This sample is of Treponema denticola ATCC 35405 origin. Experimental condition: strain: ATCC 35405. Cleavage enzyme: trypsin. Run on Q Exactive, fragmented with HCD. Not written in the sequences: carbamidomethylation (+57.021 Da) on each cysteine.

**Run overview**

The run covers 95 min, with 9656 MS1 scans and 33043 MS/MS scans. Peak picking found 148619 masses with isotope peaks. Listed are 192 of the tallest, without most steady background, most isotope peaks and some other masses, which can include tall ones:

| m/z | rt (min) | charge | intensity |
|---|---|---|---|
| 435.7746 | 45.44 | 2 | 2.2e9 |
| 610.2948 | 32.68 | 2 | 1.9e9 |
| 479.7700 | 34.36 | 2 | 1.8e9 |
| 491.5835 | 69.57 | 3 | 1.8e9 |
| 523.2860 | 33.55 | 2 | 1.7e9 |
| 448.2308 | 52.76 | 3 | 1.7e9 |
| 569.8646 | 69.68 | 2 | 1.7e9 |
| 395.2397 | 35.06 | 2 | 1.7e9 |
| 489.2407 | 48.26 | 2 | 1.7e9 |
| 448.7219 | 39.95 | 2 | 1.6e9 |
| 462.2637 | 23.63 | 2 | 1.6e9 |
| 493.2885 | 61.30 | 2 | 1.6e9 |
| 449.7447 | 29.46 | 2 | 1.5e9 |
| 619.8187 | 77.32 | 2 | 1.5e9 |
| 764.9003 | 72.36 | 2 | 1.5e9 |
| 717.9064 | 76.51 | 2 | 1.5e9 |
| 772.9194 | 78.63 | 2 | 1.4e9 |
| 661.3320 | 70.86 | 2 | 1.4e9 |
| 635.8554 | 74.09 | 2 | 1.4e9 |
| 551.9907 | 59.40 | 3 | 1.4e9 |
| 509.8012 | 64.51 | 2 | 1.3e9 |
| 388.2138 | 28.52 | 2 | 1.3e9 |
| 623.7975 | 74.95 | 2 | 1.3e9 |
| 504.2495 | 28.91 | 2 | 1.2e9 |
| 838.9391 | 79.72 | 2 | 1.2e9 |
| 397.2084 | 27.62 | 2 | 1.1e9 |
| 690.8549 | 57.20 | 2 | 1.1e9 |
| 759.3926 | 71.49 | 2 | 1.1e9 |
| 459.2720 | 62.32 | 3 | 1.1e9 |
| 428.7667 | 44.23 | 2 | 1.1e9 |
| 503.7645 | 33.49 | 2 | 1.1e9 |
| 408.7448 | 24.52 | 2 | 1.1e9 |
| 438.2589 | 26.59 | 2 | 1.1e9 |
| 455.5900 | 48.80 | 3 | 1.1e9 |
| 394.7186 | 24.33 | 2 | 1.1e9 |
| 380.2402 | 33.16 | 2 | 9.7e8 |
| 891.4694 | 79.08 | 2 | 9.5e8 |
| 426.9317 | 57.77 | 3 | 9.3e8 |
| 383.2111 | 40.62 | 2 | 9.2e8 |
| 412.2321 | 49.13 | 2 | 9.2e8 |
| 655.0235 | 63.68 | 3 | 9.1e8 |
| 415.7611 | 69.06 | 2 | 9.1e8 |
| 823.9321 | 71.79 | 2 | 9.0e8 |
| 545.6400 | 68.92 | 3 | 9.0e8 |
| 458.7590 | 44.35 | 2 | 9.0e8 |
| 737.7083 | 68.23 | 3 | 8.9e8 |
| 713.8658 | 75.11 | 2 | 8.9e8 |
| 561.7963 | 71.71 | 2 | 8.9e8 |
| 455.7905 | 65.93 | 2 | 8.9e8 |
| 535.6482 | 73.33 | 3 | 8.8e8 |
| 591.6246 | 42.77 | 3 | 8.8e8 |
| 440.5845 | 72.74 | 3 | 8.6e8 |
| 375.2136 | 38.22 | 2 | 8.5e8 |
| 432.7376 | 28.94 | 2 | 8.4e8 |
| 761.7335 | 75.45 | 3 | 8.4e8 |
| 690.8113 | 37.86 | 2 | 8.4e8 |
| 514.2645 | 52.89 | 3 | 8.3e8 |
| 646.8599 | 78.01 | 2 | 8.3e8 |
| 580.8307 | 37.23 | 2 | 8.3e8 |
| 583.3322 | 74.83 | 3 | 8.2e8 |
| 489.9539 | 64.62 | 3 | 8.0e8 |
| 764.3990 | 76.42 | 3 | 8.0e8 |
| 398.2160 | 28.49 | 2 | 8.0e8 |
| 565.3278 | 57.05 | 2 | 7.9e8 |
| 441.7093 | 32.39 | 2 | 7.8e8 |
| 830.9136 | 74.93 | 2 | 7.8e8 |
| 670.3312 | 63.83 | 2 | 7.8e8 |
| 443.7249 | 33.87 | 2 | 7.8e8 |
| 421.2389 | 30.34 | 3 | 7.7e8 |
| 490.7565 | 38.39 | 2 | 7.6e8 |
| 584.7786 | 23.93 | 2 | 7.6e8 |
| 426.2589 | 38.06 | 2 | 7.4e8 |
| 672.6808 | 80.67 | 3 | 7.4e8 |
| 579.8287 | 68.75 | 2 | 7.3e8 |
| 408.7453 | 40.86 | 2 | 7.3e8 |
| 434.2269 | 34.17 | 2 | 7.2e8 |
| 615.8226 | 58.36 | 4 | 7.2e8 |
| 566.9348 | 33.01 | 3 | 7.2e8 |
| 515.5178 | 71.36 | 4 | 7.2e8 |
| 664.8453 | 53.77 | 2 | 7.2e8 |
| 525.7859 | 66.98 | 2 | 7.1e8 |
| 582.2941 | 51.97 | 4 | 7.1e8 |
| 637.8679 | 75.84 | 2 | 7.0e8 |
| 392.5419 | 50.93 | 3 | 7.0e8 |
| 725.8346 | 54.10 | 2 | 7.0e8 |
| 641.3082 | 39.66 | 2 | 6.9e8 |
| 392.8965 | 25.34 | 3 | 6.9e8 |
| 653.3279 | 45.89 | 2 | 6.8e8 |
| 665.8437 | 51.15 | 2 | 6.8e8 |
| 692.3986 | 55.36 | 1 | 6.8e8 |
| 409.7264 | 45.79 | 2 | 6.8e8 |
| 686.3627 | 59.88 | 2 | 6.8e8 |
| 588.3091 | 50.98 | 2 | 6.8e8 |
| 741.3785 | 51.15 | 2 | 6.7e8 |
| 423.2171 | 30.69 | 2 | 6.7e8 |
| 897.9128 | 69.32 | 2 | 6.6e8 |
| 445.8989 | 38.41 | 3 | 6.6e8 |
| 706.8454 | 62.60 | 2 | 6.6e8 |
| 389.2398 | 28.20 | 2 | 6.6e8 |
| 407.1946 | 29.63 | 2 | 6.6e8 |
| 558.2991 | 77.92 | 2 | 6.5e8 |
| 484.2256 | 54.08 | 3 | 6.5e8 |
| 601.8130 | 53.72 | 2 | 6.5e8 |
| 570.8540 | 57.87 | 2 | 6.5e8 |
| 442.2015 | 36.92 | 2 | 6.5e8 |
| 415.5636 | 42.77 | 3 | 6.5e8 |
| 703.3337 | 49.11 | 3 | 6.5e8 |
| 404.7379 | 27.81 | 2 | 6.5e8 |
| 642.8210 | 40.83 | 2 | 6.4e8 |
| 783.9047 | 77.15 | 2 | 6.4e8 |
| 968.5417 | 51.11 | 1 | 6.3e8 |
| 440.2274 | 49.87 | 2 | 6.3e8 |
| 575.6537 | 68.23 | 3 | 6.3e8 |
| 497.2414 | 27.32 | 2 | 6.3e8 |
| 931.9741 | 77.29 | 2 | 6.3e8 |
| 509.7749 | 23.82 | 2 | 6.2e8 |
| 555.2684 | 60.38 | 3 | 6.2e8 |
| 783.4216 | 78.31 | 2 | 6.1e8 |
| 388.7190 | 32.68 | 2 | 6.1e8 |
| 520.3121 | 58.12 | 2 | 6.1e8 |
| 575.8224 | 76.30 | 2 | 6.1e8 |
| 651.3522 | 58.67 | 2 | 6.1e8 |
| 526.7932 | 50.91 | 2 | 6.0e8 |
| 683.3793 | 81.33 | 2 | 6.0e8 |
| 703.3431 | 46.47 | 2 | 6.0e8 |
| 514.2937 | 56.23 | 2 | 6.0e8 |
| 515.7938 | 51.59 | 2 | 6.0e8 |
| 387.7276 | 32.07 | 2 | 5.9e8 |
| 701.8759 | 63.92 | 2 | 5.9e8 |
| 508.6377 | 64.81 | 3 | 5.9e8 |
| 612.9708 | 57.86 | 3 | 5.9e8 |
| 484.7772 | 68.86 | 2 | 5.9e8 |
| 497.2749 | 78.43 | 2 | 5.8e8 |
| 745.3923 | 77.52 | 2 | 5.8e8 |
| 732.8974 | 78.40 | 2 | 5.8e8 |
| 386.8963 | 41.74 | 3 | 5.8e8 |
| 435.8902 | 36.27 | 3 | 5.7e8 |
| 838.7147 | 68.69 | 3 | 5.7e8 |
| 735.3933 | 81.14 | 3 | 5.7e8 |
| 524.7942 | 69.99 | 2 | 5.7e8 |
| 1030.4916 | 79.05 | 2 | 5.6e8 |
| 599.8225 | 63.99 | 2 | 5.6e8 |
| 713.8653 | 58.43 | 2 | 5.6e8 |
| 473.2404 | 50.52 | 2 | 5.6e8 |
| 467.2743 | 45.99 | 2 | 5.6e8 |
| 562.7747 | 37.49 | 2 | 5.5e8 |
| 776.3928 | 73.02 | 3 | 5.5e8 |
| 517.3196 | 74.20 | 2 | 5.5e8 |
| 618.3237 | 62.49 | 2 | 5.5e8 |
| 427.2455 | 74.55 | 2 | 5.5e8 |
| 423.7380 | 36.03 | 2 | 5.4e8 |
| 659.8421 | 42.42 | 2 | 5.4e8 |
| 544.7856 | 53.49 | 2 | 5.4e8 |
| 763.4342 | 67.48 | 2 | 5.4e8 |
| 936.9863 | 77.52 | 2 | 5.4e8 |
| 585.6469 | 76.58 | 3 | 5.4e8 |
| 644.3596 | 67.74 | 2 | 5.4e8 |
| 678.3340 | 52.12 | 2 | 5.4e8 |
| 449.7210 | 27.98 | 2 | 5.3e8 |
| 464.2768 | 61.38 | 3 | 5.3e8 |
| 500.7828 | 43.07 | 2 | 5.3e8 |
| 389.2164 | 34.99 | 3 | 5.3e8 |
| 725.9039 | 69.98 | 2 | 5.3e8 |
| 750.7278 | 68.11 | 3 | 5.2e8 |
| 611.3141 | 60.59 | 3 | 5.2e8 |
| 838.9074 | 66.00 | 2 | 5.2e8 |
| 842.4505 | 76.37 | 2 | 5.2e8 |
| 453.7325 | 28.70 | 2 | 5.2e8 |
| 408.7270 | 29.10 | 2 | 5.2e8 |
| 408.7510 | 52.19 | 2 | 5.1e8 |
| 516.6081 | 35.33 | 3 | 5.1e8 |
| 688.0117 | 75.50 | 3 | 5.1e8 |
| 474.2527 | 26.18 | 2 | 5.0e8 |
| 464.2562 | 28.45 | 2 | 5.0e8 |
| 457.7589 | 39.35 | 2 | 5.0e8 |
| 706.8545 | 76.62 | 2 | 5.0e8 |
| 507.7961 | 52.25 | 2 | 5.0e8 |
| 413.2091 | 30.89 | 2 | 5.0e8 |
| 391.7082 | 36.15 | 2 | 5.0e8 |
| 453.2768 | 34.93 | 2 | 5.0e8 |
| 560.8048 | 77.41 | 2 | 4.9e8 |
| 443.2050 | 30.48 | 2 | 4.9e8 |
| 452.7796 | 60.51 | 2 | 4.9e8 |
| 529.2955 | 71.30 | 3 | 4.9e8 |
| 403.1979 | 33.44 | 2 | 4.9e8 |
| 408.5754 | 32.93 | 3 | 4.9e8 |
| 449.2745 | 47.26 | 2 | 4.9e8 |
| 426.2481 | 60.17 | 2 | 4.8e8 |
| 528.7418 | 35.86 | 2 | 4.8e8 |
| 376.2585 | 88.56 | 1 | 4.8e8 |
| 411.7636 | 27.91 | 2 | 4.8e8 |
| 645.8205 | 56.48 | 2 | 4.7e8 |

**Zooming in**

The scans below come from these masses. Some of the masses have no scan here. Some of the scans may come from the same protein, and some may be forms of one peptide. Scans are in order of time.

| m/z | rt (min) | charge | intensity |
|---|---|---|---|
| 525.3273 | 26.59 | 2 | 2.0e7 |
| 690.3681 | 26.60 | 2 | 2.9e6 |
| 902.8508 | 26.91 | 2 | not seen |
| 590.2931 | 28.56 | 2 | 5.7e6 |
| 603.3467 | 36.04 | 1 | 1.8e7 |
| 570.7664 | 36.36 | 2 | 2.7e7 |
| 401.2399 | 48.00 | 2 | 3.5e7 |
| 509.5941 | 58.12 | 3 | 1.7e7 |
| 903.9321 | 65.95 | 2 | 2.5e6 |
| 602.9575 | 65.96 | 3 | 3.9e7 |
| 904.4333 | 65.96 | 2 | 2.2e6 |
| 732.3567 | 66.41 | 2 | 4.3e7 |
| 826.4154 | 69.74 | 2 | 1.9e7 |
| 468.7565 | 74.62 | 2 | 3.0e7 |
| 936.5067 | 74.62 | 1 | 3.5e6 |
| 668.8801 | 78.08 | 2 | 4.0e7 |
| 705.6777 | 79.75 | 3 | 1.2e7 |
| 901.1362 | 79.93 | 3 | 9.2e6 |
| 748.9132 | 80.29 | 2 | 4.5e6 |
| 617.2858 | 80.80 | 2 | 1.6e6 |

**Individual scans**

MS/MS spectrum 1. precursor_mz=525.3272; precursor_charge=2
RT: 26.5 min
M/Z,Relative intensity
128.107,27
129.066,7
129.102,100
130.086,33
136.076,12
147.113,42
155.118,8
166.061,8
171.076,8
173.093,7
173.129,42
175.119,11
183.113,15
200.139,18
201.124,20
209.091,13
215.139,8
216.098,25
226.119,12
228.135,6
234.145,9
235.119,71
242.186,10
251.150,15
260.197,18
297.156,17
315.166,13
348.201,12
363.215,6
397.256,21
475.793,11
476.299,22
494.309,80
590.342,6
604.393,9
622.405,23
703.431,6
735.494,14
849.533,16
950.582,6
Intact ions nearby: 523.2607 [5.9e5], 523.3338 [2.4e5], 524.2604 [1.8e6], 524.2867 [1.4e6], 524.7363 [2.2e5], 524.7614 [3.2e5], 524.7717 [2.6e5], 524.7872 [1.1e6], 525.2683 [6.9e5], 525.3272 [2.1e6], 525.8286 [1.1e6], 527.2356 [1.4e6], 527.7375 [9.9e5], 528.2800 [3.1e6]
Proposed sequence: VTNIKPHLK
Chance of being right: 0.99
From: lipoate--protein ligase (TDE_2647, Q73JC8)
Ion assignments: 129.102 y1-H2O; 494.309 y4; 235.119 int(PH); 147.113 y1; 173.129 a2; 130.086 y1-NH3; 216.098 int(TN); 622.405 y5; 476.299 y4-H2O; 397.256 y3; 201.124 b2; 200.139 int(NI-CO); 260.197 y2; 297.156 b3-H2O; 849.533 y7; 183.113 b2-H2O; 251.150 int(HL); 735.494 y6; 315.166 b3; 348.201 int(PHL); 475.793 y8²⁺; 242.186 y2-H2O; 950.582 y8; 228.135 int(NI); 363.215 int(KPH)

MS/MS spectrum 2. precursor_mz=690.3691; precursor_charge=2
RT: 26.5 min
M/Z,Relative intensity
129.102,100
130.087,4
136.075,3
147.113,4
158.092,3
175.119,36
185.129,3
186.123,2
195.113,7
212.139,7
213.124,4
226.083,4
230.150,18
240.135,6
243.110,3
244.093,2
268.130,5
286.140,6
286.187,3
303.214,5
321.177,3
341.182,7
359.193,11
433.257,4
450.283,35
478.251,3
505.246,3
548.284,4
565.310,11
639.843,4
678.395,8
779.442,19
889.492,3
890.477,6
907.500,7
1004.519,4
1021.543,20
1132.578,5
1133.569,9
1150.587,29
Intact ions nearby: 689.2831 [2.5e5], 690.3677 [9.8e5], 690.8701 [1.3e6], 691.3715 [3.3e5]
Proposed sequence: TKENQTIDFKR
Chance of being right: 0.99
From: lipoate--protein ligase (TDE_2647, Q73JC8)
Ion assignments: 175.119 y1; 450.283 y3; 1150.587 y9; 1021.543 y8; 779.442 y6; 230.150 b2; 359.193 b3; 565.310 y4; 1133.569 y9-NH3; 678.395 y5; 212.139 b2-H2O; 907.500 y7; 341.182 b3-H2O; 890.477 y7-NH3; 1132.578 y9-H2O; 303.214 y2; 433.257 y3-NH3; 1004.519 y8-NH3; 213.124 b2-NH3; 226.083 int(EN-H2O); 639.843 y10²⁺; 548.284 y4-NH3; 158.092 y1-NH3; 243.110 int(NQ); 286.187 y2-NH3; 889.492 y7-H2O; 244.093 int(EN)

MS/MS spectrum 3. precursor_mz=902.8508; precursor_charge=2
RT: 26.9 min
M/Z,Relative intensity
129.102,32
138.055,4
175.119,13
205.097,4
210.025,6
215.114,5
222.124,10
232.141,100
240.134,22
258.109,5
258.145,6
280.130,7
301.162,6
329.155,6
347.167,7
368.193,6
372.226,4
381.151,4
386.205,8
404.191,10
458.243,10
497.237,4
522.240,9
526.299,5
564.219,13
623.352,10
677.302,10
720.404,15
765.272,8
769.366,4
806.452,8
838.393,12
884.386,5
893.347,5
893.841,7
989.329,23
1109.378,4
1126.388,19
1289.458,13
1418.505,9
Proposed sequence: unassigned

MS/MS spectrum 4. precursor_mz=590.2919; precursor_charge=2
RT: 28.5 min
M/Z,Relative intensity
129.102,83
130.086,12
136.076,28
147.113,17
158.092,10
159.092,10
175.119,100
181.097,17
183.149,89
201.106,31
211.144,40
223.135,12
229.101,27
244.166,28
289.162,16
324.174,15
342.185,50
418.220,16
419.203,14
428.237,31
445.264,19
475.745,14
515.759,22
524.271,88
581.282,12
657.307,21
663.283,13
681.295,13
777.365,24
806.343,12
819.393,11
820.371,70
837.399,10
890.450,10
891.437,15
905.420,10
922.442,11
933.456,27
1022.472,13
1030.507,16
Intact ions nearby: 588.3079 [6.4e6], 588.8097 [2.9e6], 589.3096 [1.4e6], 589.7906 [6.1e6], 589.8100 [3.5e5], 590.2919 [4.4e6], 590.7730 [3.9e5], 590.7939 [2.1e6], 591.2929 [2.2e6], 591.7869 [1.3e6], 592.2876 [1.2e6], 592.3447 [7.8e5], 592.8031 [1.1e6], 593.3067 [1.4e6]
Proposed sequence: MPIYNDNRR via the M+1 peak
Chance of being right: 0.90
From: Orotate phosphoribosyltransferase (pyrE, Q73NZ9)
Ion assignments: 175.119 y1; 183.149 int(PI-CO); 524.271 y8²⁺; 820.371 y6-NH3; 342.185 b3; 211.144 int(PI); 428.237 y3-NH3; 201.106 a2; 136.076 immonium Y; 933.456 y7-NH3; 229.101 b2; 515.759 y8-NH3²⁺; 657.307 y5-NH3; 445.264 y3; 1030.507 y8-NH3; 324.174 b3-H2O; 419.203 y6²⁺; 475.745 y7²⁺; 581.282 precursor-NH3²⁺; 819.393 y6-H2O; 158.092 y1-NH3; 837.399 y6

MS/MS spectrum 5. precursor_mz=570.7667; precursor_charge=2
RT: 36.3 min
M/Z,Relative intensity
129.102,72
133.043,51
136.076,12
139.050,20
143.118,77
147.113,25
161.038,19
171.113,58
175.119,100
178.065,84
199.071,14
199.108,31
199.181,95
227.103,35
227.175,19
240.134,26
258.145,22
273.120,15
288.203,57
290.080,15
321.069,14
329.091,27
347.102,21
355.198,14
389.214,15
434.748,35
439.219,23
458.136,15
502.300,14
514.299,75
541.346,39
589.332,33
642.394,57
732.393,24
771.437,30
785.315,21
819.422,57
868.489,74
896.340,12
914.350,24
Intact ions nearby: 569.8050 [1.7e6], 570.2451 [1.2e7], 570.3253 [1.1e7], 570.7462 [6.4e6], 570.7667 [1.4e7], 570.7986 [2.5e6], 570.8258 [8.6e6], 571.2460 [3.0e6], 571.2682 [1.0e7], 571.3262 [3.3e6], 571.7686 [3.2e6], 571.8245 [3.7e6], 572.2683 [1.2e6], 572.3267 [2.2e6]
Proposed sequence: LLEGCEYEK
Chance of being right: 0.99
From: lipoate--protein ligase (TDE_2647, Q73JC8)
Ion assignments: 199.181 a2; 129.102 y1-H2O; 133.043 immonium C(cam); 147.113 y1; 914.350 y7; 439.219 y3; 258.145 y2-H2O; 785.315 y6; 227.175 b2; 896.340 y7-H2O; 136.076 immonium Y
Another precursor seems to contribute: GLTPEKPELR, charge 2, m/z 570.33; its peaks: 171.113 b2; 175.119 y1; 288.203 y2; 514.299 y4; 642.394 y5; 771.437 y6; 868.489 y7

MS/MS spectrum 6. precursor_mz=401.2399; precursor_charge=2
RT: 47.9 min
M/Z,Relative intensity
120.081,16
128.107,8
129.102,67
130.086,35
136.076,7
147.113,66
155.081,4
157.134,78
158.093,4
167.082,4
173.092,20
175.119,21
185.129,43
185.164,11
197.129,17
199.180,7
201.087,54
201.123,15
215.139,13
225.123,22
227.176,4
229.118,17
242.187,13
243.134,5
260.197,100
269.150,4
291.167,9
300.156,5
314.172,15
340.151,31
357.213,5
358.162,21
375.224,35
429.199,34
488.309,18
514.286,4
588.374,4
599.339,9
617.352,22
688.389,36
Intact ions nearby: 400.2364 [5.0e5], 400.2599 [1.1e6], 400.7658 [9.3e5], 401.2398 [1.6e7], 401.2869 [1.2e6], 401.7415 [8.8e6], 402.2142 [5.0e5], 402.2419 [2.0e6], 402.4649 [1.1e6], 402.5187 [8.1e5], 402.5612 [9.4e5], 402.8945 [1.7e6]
Proposed sequence: LAEIDLK
Chance of being right: 0.99
From: lipoate--protein ligase (TDE_2647, Q73JC8)
Ion assignments: 260.197 y2; 157.134 a2; 129.102 y1-H2O; 147.113 y1; 201.087 int(AE); 185.129 b2; 688.389 y6; 130.086 y1-NH3; 375.224 y3; 429.199 int(AEID); 340.151 int(EID-H2O); 225.123 int(EI-H2O); 617.352 y5; 358.162 int(EID); 173.092 int(AE-CO); 488.309 y4; 229.118 int(ID); 201.123 int(ID-CO); 314.172 b3; 215.139 int(EI-CO); 242.187 y2-H2O; 599.339 y5-H2O; 243.134 int(EI); 357.213 y3-H2O

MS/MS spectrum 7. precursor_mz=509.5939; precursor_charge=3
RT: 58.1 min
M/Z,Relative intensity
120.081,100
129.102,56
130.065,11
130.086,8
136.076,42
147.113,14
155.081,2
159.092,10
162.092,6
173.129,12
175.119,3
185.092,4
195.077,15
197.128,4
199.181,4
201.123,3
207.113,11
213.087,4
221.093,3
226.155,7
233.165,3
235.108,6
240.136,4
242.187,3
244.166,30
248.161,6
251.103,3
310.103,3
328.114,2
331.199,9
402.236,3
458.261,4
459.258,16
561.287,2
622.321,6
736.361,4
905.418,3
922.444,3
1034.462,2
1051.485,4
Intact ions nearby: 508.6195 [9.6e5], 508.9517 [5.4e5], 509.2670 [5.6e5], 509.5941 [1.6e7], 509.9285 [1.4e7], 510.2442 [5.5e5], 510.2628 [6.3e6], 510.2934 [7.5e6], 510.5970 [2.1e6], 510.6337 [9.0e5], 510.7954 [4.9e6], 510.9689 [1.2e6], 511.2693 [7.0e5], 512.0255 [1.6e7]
Proposed sequence: FSLKEWNYGASPK
Chance of being right: 0.99
From: lipoate--protein ligase (TDE_2647, Q73JC8)
Ion assignments: 120.081 immonium F; 129.102 y1-H2O; 136.076 immonium Y; 244.166 y2; 459.258 y5; 147.113 y1; 173.129 int(SL-CO); 207.113 a2; 159.092 immonium W; 331.199 y3; 130.086 y1-NH3; 226.155 y2-H2O; 235.108 b2; 622.321 y6; 185.092 int(SP); 1051.485 y9; 736.361 y7; 458.261 int(SLKE); 905.418 y8-NH3; 242.187 int(LK); 201.123 int(SL); 402.236 y4; 922.444 y8; 221.093 int(YG); 1034.462 y9-NH3

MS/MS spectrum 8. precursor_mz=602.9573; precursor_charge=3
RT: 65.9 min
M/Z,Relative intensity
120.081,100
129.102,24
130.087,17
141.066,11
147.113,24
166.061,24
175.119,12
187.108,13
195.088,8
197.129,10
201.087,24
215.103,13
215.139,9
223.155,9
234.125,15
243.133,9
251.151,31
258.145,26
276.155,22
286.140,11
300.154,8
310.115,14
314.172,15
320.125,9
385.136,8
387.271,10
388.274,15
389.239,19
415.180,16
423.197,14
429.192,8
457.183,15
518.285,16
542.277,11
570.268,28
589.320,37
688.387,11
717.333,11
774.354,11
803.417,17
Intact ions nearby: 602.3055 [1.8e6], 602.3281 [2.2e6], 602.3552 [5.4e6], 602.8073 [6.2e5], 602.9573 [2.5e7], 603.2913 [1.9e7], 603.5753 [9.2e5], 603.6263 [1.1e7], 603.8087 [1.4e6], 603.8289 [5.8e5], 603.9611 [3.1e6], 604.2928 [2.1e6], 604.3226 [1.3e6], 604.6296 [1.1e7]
Proposed sequence: IHGDFFGTEDVAEIEK
Chance of being right: 0.99
From: lipoate--protein ligase (TDE_2647, Q73JC8)
Ion assignments: 120.081 immonium F; 589.320 y5; 251.151 b2; 570.268 b5; 258.145 y2-H2O; 129.102 y1-H2O; 147.113 y1; 201.087 int(AE); 276.155 y2; 389.239 y3; 130.087 y1-NH3; 803.417 y7; 415.180 int(EDVA); 518.285 y4; 314.172 int(AEI); 457.183 int(HGDF); 310.115 int(HGD); 423.197 b4; 187.108 int(DV-CO); 215.103 int(DV); 688.387 y6; 286.140 int(DVA); 717.333 b6; 774.354 b7; 223.155 a2; 215.139 int(EI-CO); 320.125 int(GDF); 243.133 int(EI); 300.154 int(VAE); 195.088 int(HG)

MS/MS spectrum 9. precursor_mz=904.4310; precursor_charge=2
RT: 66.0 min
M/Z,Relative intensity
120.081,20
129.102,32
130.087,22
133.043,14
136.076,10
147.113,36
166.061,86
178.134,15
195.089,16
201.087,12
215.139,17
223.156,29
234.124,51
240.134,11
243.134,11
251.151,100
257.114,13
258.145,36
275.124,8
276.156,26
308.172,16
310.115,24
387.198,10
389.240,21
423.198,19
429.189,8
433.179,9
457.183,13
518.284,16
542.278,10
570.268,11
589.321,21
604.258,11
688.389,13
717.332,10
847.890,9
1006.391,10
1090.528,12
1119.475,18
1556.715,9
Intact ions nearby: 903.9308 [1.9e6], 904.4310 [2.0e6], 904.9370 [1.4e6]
Proposed sequence: IHGDFFGTEDVAEIEK via the M+1 peak
Chance of being right: 0.99
From: lipoate--protein ligase (TDE_2647, Q73JC8)
Ion assignments: 251.151 b2; 258.145 y2-H2O; 147.113 y1; 129.102 y1-H2O; 223.156 a2; 276.156 y2; 310.115 int(HGD); 130.087 y1-NH3; 589.321 y5; 389.240 y3; 120.081 immonium F; 423.198 b4; 1119.475 b10; 215.139 int(EI-CO); 308.172 b3; 518.284 y4; 195.089 int(HG); 457.183 int(HGDF); 688.389 y6; 201.087 int(AE); 1090.528 y10; 570.268 b5; 243.134 int(EI); 717.332 b6; 1556.715 y14

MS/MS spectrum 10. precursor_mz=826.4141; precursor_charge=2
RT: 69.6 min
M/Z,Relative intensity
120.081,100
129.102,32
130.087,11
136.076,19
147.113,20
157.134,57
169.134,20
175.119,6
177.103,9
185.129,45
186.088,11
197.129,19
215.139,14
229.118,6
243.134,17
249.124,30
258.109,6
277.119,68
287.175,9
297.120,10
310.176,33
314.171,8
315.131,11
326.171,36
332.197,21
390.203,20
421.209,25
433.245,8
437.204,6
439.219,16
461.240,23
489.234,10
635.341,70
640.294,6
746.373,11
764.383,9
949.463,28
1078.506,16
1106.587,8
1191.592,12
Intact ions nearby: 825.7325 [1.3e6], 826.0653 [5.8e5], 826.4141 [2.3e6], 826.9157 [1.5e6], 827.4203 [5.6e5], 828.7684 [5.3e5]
Proposed sequence: AIFELEGQEPVEYK
Chance of being right: 0.99
From: lipoate--protein ligase (TDE_2647, Q73JC8)
Ion assignments: 120.081 immonium F; 635.341 y5; 277.119 int(FE); 157.134 a2; 185.129 b2; 326.171 int(EPV); 310.176 y2; 129.102 y1-H2O; 249.124 int(FE-CO); 949.463 y8; 421.209 y3-H2O; 461.240 b4; 332.197 b3; 147.113 y1; 390.203 int(IFE); 169.134 int(PV-CO); 197.129 int(PV); 136.076 immonium Y; 243.134 int(EL); 439.219 y3; 1078.506 y9; 215.139 int(EL-CO); 1191.592 y10; 186.088 int(GQ); 746.373 y6-H2O; 130.087 y1-NH3; 315.131 int(EGQ); 489.234 int(PVEY); 297.120 int(EGQ-H2O); 764.383 y6; 433.245 a4; 229.118 int(VE); 258.109 int(QE)

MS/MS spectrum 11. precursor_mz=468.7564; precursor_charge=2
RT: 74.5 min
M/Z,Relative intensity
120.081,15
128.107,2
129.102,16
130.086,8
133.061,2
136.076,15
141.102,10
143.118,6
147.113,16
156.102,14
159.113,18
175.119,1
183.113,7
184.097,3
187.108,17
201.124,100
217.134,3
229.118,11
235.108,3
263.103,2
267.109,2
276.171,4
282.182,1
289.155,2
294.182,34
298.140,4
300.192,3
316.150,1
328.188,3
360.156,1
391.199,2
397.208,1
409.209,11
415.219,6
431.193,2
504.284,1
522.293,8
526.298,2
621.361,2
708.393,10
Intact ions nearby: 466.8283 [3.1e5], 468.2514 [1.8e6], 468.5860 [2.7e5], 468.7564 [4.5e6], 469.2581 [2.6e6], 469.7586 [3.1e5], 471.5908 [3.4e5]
Proposed sequence: DISVLDFK
Chance of being right: 0.99
From: lipoate--protein ligase (TDE_2647, Q73JC8)
Ion assignments: 201.124 a2; 294.182 y2; 159.113 int(SV-CO); 187.108 int(SV); 147.113 y1; 129.102 y1-H2O; 120.081 immonium F; 229.118 b2; 409.209 y3; 708.393 y6; 130.086 y1-NH3; 522.293 y4; 415.219 b4; 298.140 b3-H2O; 276.171 y2-H2O; 235.108 int(DF-CO); 300.192 int(ISV); 328.188 int(VLD); 621.361 y5; 263.103 int(DF); 391.199 y3-H2O; 504.284 y4-H2O; 397.208 b4-H2O; 282.182 int(ISV-H2O); 316.150 b3

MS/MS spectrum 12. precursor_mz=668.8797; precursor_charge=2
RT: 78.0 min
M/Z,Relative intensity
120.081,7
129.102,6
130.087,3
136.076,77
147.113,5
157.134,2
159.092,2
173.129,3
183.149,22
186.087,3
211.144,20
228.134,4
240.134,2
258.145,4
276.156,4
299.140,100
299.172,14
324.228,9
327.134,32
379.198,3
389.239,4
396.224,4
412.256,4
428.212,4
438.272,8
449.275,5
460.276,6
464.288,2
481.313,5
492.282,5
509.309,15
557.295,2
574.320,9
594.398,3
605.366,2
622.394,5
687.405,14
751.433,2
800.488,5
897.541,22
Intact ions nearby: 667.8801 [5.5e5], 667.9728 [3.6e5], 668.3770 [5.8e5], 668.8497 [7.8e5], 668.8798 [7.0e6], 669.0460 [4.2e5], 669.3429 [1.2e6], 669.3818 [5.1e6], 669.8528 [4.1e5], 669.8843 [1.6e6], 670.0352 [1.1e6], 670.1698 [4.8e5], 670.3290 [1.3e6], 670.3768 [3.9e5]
Proposed sequence: YYIPIINALEK
Chance of being right: 0.99
From: lipoate--protein ligase (TDE_2647, Q73JC8)
Ion assignments: 299.140 a2; 136.076 immonium Y; 327.134 b2; 183.149 int(IP-CO); 897.541 y8; 211.144 int(IP); 509.309 int(PIINA); 299.172 int(INA); 687.405 y6; 324.228 int(IPI); 574.320 y5; 438.272 int(PIIN); 129.102 y1-H2O; 460.276 y4; 147.113 y1; 622.394 int(PIINAL); 800.488 y7; 449.275 y8²⁺; 276.156 y2; 389.239 y3; 258.145 y2-H2O; 412.256 int(IINA); 228.134 int(IN); 428.212 int(NALE); 130.087 y1-NH3; 186.087 int(NA); 557.295 y5-NH3

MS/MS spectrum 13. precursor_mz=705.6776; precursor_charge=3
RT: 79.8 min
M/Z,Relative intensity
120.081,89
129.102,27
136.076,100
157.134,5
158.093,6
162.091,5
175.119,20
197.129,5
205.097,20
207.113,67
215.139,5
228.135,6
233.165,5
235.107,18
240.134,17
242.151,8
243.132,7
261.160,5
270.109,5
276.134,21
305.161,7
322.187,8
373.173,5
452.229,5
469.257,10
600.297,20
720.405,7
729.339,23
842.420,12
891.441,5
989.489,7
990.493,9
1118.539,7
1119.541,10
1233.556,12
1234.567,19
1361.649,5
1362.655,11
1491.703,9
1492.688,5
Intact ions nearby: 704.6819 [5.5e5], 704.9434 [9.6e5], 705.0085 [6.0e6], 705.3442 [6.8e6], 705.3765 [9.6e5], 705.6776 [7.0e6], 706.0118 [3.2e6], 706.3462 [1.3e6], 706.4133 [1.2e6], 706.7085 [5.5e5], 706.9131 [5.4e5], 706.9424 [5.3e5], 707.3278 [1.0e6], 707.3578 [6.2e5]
Proposed sequence: AYFGAIEKDEFIEMFFR via the M+2 peak
Chance of being right: 0.99
From: lipoate--protein ligase (TDE_2647, Q73JC8)
Ion assignments: 136.076 immonium Y; 120.081 immonium F; 207.113 a2; 729.339 y5; 276.134 int(FGA); 600.297 y4; 175.119 y1; 205.097 int(FG); 1234.567 y9 M+1; 235.107 b2; 1233.556 y9; 842.420 y6; 1362.655 y10 M+1; 1119.541 y8 M+1; 469.257 y3; 990.493 y7 M+1; 322.187 y2; 242.151 int(GAI); 1118.539 y8; 243.132 int(IE); 305.161 y2-NH3; 989.489 y7; 158.093 y1-NH3; 261.160 int(FI); 452.229 y3-NH3; 215.139 int(IE-CO); 373.173 int(EKD); 1361.649 y10; 233.165 int(FI-CO)

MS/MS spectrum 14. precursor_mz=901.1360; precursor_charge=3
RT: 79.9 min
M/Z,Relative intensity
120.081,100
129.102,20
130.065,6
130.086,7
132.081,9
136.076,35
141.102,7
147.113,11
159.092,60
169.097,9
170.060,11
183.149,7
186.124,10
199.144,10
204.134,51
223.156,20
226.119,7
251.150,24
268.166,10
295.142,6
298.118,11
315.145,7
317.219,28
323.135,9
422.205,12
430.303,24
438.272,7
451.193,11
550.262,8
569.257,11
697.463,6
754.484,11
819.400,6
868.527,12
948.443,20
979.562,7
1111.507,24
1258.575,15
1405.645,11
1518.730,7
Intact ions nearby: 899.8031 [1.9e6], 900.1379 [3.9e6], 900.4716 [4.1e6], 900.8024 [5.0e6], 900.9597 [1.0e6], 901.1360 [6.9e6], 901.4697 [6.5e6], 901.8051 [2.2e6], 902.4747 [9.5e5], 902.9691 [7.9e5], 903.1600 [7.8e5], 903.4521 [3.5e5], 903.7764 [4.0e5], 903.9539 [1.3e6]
Proposed sequence: HLPLENDEYFFLWQNGPAVIIGK via the M+1 peak
Chance of being right: 0.99
From: lipoate--protein ligase (TDE_2647, Q73JC8)
Ion assignments: 120.081 immonium F; 159.092 immonium W; 204.134 y2; 136.076 immonium Y; 317.219 y3; 430.303 y4; 1111.507 b9; 251.150 b2; 223.156 a2; 129.102 y1-H2O; 948.443 b8; 1258.575 b10; 868.527 y9; 754.484 y8; 147.113 y1; 569.257 int(PLEND); 1405.645 b11; 268.166 int(PAV); 186.124 y2-H2O; 169.097 int(PA); 979.562 y10-NH3; 141.102 int(PA-CO); 315.145 int(WQ); 1518.730 b12; 130.086 y1-NH3; 226.119 int(GPA); 697.463 y7; 819.400 b7; 295.142 int(FF)

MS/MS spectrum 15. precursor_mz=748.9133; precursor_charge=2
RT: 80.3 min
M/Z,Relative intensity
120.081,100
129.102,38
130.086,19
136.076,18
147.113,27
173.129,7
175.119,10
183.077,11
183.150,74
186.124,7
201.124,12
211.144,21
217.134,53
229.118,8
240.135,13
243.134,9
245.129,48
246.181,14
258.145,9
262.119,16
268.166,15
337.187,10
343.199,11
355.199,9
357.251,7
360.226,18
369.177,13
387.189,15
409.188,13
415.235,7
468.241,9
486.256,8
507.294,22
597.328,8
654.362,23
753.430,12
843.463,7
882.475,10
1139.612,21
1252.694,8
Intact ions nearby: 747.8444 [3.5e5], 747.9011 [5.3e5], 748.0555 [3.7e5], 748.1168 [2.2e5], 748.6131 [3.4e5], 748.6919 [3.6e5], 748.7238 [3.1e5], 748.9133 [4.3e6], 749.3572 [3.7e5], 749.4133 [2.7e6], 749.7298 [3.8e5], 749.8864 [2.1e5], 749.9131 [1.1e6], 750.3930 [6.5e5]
Proposed sequence: FPIGSIEVFFNVK
Chance of being right: 0.99
From: lipoate--protein ligase (TDE_2647, Q73JC8)
Ion assignments: 120.081 immonium F; 183.150 int(PI-CO); 217.134 a2; 245.129 b2; 129.102 y1-H2O; 147.113 y1; 654.362 y5; 507.294 y4; 1139.612 y10; 211.144 int(PI); 130.086 y1-NH3; 360.226 y3; 262.119 int(FN); 387.189 int(GSIE); 268.166 int(PIG); 246.181 y2; 240.135 int(IGS-H2O); 409.188 int(FFN); 201.124 int(SI); 753.430 y6; 343.199 y3-NH3; 882.475 y7; 355.199 int(PIGS); 243.134 int(IE); 258.145 int(IGS); 229.118 int(EV); 1252.694 y11; 597.328 int(PIGSIE); 843.463 b8; 173.129 int(SI-CO); 415.235 b4

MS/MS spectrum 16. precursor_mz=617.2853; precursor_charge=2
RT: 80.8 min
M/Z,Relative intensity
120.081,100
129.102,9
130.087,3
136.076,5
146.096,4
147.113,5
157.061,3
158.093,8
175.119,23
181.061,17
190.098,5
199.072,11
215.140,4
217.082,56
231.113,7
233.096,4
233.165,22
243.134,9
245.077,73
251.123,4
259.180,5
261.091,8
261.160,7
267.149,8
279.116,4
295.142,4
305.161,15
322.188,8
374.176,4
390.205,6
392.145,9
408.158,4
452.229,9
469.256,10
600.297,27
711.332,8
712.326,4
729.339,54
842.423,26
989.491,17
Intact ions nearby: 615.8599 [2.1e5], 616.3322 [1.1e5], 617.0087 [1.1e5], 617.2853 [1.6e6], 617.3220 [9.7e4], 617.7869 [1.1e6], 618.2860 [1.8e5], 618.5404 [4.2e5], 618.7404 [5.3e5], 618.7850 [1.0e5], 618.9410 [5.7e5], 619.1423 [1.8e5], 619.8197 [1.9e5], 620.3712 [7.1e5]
Proposed sequence: DEFIEMFFR
Chance of being right: 0.99
From: lipoate--protein ligase (TDE_2647, Q73JC8)
Ion assignments: 120.081 immonium F; 245.077 b2; 217.082 a2; 729.339 y5; 600.297 y4; 842.423 y6; 175.119 y1; 233.165 int(FI-CO); 989.491 y7; 305.161 y2-NH3; 469.256 y3; 452.229 y3-NH3; 243.134 int(IE); 392.145 b3; 158.093 y1-NH3; 261.091 int(EM); 711.332 y5-H2O; 267.149 int(FF-CO); 322.188 y2; 261.160 int(FI); 390.205 int(EFI); 374.176 int(IEM); 215.140 int(IE-CO); 408.158 int(EMF); 279.116 int(MF); 233.096 int(EM-CO); 295.142 int(FF); 251.123 int(MF-CO)

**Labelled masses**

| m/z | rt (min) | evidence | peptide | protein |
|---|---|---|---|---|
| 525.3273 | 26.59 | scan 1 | VTNIKPHLK | lipoate--protein ligase (Q73JC8) |
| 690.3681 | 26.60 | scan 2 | TKENQTIDFKR | lipoate--protein ligase (Q73JC8) |
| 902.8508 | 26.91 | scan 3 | unlabelled | - |
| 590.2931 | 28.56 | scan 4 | MPIYNDNRR via the M+1 peak | pyrE |
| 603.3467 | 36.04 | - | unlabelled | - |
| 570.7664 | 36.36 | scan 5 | LLEGCEYEK | lipoate--protein ligase (Q73JC8) |
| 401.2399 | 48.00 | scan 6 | LAEIDLK | lipoate--protein ligase (Q73JC8) |
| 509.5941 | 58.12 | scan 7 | FSLKEWNYGASPK | lipoate--protein ligase (Q73JC8) |
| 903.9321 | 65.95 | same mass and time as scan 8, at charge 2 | IHGDFFGTEDVAEIEK | lipoate--protein ligase (Q73JC8) |
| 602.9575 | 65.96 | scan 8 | IHGDFFGTEDVAEIEK | lipoate--protein ligase (Q73JC8) |
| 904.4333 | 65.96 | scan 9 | IHGDFFGTEDVAEIEK via the M+1 peak | lipoate--protein ligase (Q73JC8) |
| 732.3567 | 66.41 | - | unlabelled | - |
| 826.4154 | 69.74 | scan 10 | AIFELEGQEPVEYK | lipoate--protein ligase (Q73JC8) |
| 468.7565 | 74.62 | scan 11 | DISVLDFK | lipoate--protein ligase (Q73JC8) |
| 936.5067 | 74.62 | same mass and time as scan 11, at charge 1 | DISVLDFK | lipoate--protein ligase (Q73JC8) |
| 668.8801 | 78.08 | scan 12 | YYIPIINALEK | lipoate--protein ligase (Q73JC8) |
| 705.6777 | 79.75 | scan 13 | AYFGAIEKDEFIEMFFR via the M+2 peak | lipoate--protein ligase (Q73JC8) |
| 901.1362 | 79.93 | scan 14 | HLPLENDEYFFLWQNGPAVIIGK via the M+1 peak | lipoate--protein ligase (Q73JC8) |
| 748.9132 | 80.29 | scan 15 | FPIGSIEVFFNVK | lipoate--protein ligase (Q73JC8) |
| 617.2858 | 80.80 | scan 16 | DEFIEMFFR | lipoate--protein ligase (Q73JC8) |

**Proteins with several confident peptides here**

- Scans 1, 2, 5, 6, 7, 8, 9, 10, 11, 12, 13, 14, 15 and 16: 13 peptides of lipoate--protein ligase (TDE_2647, Q73JC8). These scans cover residues 24-46, 91-112, 182-190, 192-199, 205-218, 235-247, 256-268, 277-301 and 308-331 of its 331 residues.